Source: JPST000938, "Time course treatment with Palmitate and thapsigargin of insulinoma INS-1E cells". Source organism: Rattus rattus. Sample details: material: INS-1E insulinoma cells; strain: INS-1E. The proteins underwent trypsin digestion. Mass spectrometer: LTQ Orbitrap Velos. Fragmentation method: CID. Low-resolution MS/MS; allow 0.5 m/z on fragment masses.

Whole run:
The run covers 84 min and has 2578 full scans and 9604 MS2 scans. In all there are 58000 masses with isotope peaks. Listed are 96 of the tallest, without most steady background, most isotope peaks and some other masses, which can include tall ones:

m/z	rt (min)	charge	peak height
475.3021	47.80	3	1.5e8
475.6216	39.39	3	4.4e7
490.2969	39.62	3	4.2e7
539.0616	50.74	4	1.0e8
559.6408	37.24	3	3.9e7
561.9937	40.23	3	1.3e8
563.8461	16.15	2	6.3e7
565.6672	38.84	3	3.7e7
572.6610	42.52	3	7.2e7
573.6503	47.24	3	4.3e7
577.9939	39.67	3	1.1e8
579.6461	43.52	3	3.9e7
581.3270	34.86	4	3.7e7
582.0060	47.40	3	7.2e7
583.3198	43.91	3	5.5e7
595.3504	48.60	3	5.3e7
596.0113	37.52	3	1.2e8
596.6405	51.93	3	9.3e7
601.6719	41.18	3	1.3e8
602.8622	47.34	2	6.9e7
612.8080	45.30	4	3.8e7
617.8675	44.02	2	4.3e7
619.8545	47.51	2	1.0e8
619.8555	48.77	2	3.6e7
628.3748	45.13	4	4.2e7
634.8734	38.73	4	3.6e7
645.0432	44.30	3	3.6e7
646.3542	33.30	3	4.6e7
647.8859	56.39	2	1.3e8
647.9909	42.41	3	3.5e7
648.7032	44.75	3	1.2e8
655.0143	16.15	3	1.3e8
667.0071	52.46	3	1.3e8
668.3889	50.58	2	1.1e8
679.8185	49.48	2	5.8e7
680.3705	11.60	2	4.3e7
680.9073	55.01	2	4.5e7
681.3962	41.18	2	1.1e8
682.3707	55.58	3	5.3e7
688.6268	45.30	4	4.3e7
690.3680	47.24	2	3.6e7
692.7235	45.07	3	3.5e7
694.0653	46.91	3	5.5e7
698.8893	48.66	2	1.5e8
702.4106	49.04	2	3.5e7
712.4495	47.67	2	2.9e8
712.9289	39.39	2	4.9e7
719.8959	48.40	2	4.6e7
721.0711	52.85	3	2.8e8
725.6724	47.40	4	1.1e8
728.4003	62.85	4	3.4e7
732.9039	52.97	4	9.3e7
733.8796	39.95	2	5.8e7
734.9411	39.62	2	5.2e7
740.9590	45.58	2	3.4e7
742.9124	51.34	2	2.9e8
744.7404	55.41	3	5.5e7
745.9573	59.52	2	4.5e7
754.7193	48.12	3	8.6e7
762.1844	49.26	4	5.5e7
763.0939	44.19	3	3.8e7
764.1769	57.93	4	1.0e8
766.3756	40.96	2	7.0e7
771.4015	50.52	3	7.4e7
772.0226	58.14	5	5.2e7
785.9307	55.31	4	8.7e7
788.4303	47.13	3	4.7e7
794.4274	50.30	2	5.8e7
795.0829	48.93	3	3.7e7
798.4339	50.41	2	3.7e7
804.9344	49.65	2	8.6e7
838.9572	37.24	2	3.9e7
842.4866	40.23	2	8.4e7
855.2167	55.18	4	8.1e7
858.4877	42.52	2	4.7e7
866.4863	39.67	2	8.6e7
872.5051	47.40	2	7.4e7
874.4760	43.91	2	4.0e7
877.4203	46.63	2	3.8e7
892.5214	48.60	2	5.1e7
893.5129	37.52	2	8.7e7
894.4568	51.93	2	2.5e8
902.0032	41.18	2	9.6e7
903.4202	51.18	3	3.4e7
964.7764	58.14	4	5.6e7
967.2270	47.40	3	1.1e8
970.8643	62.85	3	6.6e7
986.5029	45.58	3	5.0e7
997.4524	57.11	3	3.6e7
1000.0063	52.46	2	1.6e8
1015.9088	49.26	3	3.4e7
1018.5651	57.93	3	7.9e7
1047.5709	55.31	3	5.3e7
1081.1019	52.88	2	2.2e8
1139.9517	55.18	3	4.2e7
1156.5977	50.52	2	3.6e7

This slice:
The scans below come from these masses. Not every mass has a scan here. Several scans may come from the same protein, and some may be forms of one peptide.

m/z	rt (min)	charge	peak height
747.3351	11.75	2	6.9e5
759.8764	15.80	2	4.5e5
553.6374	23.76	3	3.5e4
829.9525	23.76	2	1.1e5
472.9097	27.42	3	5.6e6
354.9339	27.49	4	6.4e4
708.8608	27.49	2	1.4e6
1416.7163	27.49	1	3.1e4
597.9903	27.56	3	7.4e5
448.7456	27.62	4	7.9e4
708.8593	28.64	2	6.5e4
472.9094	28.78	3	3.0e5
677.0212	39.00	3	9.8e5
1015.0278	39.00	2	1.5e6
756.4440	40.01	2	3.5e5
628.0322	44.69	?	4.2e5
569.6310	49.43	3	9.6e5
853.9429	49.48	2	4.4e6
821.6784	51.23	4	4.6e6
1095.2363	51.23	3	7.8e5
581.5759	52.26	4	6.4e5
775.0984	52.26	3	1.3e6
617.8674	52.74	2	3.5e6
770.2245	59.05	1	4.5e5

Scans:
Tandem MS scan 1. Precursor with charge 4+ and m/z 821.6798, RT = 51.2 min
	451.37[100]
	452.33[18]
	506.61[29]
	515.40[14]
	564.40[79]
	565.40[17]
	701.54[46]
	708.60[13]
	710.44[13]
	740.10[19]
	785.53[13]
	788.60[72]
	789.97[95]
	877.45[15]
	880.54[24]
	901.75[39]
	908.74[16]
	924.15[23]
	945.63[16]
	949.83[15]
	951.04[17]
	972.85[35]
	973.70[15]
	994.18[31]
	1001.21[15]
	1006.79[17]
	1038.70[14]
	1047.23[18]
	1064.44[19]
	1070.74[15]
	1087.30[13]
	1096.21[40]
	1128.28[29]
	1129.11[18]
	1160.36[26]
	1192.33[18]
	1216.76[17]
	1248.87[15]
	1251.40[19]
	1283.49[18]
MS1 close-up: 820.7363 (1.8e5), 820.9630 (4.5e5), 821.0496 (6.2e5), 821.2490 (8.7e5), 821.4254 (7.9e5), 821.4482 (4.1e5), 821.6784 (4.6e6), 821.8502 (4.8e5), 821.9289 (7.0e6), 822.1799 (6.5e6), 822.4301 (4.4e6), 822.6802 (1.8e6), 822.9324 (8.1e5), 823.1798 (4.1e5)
Assignment: [+304.2054]-M[+15.9949]EEIGRISIEM[+15.9949]NGTLEDQLSHLK[+304.2054]
Chance of being right: 99%
Peak identities: 451.37 -> y1, 515.40 -> y6 2+, 564.40 -> y2, 565.40 -> y2 13C, 701.54 -> y3, 710.44 -> b3, 740.10 -> b10 2+, 788.60 -> y4, 880.54 -> b5, 901.75 -> y5, 949.83 -> b14 2+, 1070.74 -> b16 2+, 1128.28 -> b17 2+, 1192.33 -> b18 2+, 1248.87 -> b19 2+

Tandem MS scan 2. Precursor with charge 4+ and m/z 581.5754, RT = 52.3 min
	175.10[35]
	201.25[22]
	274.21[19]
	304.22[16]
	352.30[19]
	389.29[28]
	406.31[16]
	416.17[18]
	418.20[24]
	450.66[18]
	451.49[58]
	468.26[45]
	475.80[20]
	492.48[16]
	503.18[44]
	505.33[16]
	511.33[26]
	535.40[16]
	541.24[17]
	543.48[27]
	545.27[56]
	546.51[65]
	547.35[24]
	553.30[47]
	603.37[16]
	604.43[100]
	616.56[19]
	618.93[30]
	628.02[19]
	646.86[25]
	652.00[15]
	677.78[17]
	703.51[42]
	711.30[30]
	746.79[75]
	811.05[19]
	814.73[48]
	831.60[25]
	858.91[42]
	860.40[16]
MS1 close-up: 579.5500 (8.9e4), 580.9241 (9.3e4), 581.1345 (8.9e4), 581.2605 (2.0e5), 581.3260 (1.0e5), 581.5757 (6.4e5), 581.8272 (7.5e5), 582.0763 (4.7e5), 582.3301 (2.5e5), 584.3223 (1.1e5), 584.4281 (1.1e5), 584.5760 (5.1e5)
Assignment: [+304.2054]-EAVVQAEEAAAEITRK[+304.2054]
Chance of being right: 90%
Peak identities: 406.31 -> a1, 451.49 -> y1, 505.33 -> b2, 541.24 -> y12 3+, 604.43 -> b3, 616.56 -> b9 2+, 646.86 -> y9 2+, 652.00 -> b10 2+, 703.51 -> b4, 711.30 -> y10 2+, 746.79 -> y11 2+, 811.05 -> y12 2+, 831.60 -> b5, 858.91 -> b14 2+, 860.40 -> y13 2+

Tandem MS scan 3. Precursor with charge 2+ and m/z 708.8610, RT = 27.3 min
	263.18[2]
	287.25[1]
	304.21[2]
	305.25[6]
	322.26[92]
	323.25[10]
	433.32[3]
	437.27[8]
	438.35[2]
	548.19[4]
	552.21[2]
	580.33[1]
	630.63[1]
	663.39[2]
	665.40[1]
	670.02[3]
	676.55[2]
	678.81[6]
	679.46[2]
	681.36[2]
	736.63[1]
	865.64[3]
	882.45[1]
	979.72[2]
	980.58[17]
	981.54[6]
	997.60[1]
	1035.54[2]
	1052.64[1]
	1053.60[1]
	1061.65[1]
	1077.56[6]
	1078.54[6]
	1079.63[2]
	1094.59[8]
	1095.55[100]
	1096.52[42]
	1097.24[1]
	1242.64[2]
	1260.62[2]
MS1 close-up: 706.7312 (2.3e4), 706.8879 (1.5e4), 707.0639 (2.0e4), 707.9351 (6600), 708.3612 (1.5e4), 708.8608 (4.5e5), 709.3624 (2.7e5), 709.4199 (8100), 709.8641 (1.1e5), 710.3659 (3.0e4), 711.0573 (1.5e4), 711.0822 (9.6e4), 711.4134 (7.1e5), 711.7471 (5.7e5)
Assignment: [+304.2054]-QFREDDFR
Chance of being right: 99%
Peak identities: 305.25 -> y2-NH3, 322.26 -> y2, 433.32 -> b1, 437.27 -> y3, 438.35 -> y3 13C, 552.21 -> y4, 865.64 -> b4, 980.58 -> b5, 981.54 -> b5 13C, 1077.56 -> b6-H2O, 1095.55 -> b6, 1096.52 -> b6 13C, 1242.64 -> b7

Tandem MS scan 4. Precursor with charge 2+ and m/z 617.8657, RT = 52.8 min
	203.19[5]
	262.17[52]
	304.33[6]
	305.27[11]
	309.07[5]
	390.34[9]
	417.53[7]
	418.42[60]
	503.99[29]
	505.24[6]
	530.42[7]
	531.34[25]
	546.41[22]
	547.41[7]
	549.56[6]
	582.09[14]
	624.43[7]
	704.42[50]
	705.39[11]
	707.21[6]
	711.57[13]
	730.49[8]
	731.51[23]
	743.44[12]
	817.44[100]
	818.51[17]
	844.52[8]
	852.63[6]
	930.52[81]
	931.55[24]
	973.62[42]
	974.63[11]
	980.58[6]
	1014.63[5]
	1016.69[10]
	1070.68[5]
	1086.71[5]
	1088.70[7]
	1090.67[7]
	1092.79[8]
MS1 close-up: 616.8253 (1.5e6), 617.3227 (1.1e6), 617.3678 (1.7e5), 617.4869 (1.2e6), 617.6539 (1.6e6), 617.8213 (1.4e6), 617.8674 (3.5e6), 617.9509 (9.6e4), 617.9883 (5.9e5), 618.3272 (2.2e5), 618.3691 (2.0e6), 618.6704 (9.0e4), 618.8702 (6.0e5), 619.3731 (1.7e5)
Assignment: [+304.2054]-LIAELESR
Chance of being right: 70%
Peak identities: 262.17 -> y2, 390.34 -> a1, 418.42 -> b1, 531.34 -> b2, 704.42 -> y6, 705.39 -> y6 13C, 731.51 -> b4, 817.44 -> y7, 818.51 -> y7 13C, 844.52 -> b5, 973.62 -> b6, 974.63 -> b6 13C

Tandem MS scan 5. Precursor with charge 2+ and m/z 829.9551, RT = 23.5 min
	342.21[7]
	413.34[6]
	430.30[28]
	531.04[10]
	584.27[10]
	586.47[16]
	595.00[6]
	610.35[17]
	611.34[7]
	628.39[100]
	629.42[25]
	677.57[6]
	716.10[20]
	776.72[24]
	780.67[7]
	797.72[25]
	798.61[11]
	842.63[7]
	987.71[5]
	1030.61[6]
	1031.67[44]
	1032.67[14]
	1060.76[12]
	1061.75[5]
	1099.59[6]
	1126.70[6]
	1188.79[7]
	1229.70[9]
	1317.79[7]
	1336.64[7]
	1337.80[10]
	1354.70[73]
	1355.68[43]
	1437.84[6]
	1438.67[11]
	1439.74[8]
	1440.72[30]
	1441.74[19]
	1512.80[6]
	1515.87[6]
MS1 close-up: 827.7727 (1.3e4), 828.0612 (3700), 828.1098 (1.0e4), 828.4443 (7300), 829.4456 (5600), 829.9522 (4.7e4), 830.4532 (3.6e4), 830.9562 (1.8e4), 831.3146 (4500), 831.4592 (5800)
Assignment: [+42.0106]-GEIEQK[+304.2054]PTPASR
Chance of being right: 99%
Peak identities: 342.21 -> b3, 413.34 -> y4-NH3, 430.30 -> y4, 531.04 -> y7 2+, 595.00 -> y8 2+, 610.35 -> y6-H2O, 628.39 -> y6, 629.42 -> y6 13C, 716.10 -> y10 2+, 780.67 -> y11 2+, 1031.67 -> b6, 1032.67 -> b6 13C, 1060.76 -> y7, 1061.75 -> y7 13C, 1188.79 -> y8, 1229.70 -> b8, 1317.79 -> y9

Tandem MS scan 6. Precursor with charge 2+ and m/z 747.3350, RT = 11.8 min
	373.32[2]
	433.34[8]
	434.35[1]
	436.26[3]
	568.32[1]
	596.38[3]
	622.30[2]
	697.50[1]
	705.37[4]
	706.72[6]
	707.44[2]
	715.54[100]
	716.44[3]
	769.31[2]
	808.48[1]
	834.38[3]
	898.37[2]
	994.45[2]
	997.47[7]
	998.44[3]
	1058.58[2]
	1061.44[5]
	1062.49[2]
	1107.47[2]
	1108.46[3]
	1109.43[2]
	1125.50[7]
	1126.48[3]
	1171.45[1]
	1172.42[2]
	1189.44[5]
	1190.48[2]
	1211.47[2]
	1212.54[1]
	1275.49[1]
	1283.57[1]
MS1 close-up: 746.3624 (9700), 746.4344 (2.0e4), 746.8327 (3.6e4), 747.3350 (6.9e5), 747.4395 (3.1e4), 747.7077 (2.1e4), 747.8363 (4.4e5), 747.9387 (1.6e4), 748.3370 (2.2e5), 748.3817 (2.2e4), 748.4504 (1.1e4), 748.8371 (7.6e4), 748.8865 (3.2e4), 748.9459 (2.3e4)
Assignment: [+304.2054]-QYEM[+15.9949]GEC[+57.0215]TR
Chance of being right: 90%
Peak identities: 433.34 -> b1, 434.35 -> b1 13C, 436.26 -> y3, 596.38 -> b2, 622.30 -> y5, 707.44 -> b3-H2O, 769.31 -> y6, 898.37 -> y7, 1058.58 -> b6, 1061.44 -> y8, 1062.49 -> y8 13C

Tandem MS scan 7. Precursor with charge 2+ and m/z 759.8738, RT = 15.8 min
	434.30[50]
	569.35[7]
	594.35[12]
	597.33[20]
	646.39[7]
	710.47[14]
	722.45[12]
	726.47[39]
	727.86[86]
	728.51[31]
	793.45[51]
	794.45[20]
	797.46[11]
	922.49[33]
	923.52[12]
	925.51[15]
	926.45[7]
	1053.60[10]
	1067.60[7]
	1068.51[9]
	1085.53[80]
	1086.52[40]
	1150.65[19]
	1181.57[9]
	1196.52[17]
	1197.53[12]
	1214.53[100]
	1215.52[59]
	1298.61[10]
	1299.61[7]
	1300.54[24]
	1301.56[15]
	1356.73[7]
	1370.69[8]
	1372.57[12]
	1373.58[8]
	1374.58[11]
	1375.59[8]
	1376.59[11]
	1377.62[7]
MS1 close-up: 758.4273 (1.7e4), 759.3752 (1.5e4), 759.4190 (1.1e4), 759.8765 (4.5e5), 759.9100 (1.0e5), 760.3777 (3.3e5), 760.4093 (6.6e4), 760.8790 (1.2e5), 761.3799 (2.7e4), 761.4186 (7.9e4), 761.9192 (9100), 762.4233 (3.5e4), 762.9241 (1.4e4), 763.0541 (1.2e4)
Assignment: [+304.2054]-EYEAQQQYR
Chance of being right: 99%
Peak identities: 434.30 -> b1, 569.35 -> a2, 594.35 -> y4, 597.33 -> b2, 722.45 -> y5, 726.47 -> b3, 793.45 -> y6, 794.45 -> y6 13C, 797.46 -> b4, 922.49 -> y7, 923.52 -> y7 13C, 925.51 -> b5, 926.45 -> b5 13C, 1053.60 -> b6, 1067.60 -> y8-H2O, 1068.51 -> y8-NH3, 1085.53 -> y8, 1086.52 -> y8 13C, 1181.57 -> b7

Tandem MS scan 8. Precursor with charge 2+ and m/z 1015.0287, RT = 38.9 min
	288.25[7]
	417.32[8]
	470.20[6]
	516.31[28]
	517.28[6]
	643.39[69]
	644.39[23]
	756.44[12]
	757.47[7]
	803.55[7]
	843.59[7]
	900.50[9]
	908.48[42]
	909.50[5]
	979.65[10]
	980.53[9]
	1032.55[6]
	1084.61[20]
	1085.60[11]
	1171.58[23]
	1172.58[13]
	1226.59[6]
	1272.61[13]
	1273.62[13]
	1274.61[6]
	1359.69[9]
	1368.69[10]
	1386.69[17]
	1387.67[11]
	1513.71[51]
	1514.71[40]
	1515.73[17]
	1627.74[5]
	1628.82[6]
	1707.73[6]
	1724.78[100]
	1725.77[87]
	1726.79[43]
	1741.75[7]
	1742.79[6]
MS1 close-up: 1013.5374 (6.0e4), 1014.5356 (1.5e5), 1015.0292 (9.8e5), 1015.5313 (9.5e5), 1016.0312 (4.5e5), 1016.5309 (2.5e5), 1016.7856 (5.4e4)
Assignment: [+304.2054]-PNPGSTSSPGSIPEEIR
Chance of being right: 99%
Peak identities: 288.25 -> y2, 417.32 -> y3, 516.31 -> b2, 517.28 -> b2 13C, 643.39 -> y5, 644.39 -> y5 13C, 756.44 -> y6, 843.59 -> y7, 900.50 -> y8, 1032.55 -> b8, 1084.61 -> y10, 1085.60 -> y10 13C, 1171.58 -> y11, 1172.58 -> y11 13C, 1272.61 -> y12, 1359.69 -> y13, 1368.69 -> b12-H2O, 1386.69 -> b12, 1387.67 -> b12 13C, 1513.71 -> y15, 1514.71 -> y15 13C, 1627.74 -> y16, 1628.82 -> y16 13C, 1724.78 -> b15-NH3, 1725.77 -> b15-NH3 13C, 1741.75 -> b15, 1742.79 -> b15 13C

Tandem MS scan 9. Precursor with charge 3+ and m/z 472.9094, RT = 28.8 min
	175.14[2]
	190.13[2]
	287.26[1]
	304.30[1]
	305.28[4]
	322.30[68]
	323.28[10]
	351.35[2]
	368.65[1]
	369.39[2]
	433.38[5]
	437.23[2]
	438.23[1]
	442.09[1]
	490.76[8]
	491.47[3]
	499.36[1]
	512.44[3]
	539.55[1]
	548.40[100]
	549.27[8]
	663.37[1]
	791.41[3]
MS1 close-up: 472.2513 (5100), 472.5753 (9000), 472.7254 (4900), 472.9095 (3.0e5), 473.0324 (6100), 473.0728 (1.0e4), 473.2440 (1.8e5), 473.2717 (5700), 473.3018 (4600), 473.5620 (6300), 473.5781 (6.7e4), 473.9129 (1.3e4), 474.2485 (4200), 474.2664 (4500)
Assignment: [+304.2054]-QFREDDFR
Chance of being right: 99%
Peak identities: 305.28 -> y2-NH3, 322.30 -> y2, 490.76 -> b5 2+, 548.40 -> b6 2+

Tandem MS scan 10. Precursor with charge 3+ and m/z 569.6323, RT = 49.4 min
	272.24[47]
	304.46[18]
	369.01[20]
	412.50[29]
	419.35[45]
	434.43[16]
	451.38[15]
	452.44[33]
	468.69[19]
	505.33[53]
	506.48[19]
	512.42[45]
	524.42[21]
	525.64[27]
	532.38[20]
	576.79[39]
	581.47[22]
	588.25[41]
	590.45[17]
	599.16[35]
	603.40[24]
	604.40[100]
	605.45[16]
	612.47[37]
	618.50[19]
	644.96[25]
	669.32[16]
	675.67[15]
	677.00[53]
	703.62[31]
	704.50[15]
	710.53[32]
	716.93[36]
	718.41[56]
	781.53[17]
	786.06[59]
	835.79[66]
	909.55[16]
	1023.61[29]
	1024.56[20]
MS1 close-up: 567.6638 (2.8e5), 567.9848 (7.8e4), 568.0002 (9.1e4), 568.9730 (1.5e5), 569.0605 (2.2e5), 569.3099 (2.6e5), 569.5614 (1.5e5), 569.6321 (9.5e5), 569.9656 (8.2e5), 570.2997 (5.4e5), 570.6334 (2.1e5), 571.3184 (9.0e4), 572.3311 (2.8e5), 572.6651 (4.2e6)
Assignment: [+304.2054]-ALEGPENC[+57.0215]LFPR
Chance of being right: 90%
Peak identities: 272.24 -> y2, 419.35 -> y3, 451.38 -> b6 2+, 468.69 -> y7 2+, 532.38 -> y4, 588.25 -> b8 2+, 590.45 -> a3, 618.50 -> b3, 644.96 -> b9 2+, 718.41 -> b10 2+

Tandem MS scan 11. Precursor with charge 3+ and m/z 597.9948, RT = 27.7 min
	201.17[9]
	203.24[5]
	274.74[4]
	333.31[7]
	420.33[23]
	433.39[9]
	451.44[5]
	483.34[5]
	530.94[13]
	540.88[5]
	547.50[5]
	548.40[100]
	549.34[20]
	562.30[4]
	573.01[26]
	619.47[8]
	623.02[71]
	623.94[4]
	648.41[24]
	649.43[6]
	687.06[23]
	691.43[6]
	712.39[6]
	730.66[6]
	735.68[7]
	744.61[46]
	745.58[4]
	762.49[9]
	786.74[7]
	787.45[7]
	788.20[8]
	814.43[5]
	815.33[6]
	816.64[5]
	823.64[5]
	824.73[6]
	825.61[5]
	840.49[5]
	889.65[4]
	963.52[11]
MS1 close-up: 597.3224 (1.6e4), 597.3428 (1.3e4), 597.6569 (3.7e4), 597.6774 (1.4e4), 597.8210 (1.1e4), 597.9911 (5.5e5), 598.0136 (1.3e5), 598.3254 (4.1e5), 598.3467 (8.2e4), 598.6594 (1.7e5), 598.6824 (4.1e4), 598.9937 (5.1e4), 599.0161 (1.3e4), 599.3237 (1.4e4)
Assignment: [+304.2054]-DLDK[+304.2054]YSESAR
Chance of being right: 98%
Peak identities: 333.31 -> y3, 420.33 -> b1, 540.88 -> b4 2+, 573.01 -> y7 2+, 648.41 -> b3, 649.43 -> b3 13C, 687.06 -> y9 2+, 712.39 -> y6, 730.66 -> b7 2+

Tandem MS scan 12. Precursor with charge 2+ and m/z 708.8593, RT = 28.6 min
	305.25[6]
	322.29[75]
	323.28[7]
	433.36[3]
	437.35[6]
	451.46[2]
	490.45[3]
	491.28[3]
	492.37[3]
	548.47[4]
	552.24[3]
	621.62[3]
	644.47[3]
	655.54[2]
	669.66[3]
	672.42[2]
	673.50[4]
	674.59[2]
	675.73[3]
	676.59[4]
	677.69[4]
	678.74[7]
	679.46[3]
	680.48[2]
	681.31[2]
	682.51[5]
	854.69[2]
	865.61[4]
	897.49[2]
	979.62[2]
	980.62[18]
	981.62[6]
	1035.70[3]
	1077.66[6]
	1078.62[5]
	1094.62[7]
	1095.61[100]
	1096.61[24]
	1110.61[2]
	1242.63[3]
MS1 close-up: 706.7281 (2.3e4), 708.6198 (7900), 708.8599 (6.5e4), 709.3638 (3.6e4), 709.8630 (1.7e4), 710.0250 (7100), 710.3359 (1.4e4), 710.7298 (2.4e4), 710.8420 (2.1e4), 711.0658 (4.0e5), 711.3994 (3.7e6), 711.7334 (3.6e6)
Same precursor as scan 3. Shared peaks include that scan's b1, b4, b5, b6, b7, y2, y3 and y4.
Assignment: [+304.2054]-QFREDDFR
Chance of being right: 99%
Peak identities: 305.25 -> y2-NH3, 322.29 -> y2, 433.36 -> b1, 437.35 -> y3, 552.24 -> y4, 681.31 -> y5, 865.61 -> b4, 980.62 -> b5, 981.62 -> b5 13C, 1077.66 -> b6-H2O, 1095.61 -> b6, 1096.61 -> b6 13C, 1242.63 -> b7

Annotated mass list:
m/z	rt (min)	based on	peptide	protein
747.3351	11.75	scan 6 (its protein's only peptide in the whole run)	[+304.2054]-QYEM[+15.9949]GEC[+57.0215]TR	U2af1l4 (rests on one peptide)
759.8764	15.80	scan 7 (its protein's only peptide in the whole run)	[+304.2054]-EYEAQQQYR	Abcf3 (rests on one peptide)
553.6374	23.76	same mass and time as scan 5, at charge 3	[+42.0106]-GEIEQK[+304.2054]PTPASR	Farp1
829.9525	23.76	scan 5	[+42.0106]-GEIEQK[+304.2054]PTPASR	Farp1
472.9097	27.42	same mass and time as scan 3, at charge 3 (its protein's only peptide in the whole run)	[+304.2054]-QFREDDFR	Shmt2 (rests on one peptide)
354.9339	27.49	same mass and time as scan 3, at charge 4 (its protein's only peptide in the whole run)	[+304.2054]-QFREDDFR	Shmt2 (rests on one peptide)
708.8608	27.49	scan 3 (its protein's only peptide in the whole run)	[+304.2054]-QFREDDFR	Shmt2 (rests on one peptide)
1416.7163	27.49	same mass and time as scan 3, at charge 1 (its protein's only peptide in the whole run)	[+304.2054]-QFREDDFR	Shmt2 (rests on one peptide)
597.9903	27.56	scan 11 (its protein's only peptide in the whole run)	[+304.2054]-DLDK[+304.2054]YSESAR	Lpcat1 (rests on one peptide)
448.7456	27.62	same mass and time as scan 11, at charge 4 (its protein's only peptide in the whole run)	[+304.2054]-DLDK[+304.2054]YSESAR	Lpcat1 (rests on one peptide)
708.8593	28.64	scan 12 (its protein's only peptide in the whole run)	[+304.2054]-QFREDDFR	Shmt2 (rests on one peptide)
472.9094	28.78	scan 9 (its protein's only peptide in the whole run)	[+304.2054]-QFREDDFR	Shmt2 (rests on one peptide)
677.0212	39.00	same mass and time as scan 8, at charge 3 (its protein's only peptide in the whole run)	[+304.2054]-PNPGSTSSPGSIPEEIR	Skap2 (rests on one peptide)
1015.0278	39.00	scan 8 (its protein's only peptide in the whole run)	[+304.2054]-PNPGSTSSPGSIPEEIR	Skap2 (rests on one peptide)
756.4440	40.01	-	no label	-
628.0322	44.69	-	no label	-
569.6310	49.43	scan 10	[+304.2054]-ALEGPENC[+57.0215]LFPR	Nbea
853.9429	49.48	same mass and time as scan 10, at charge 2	[+304.2054]-ALEGPENC[+57.0215]LFPR	Nbea
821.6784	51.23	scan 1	[+304.2054]-M[+15.9949]EEIGRISIEM[+15.9949]NGTLEDQLSHLK[+304.2054]	Actn4
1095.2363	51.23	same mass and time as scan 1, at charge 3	[+304.2054]-M[+15.9949]EEIGRISIEM[+15.9949]NGTLEDQLSHLK[+304.2054]	Actn4
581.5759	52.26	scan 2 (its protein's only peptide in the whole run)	[+304.2054]-EAVVQAEEAAAEITRK[+304.2054]	Nop56 (rests on one peptide)
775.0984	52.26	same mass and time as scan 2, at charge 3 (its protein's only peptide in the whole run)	[+304.2054]-EAVVQAEEAAAEITRK[+304.2054]	Nop56 (rests on one peptide)
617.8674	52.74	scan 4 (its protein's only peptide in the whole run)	[+304.2054]-LIAELESR (uncertain)	Surf4, if the peptide is right (rests on one peptide)
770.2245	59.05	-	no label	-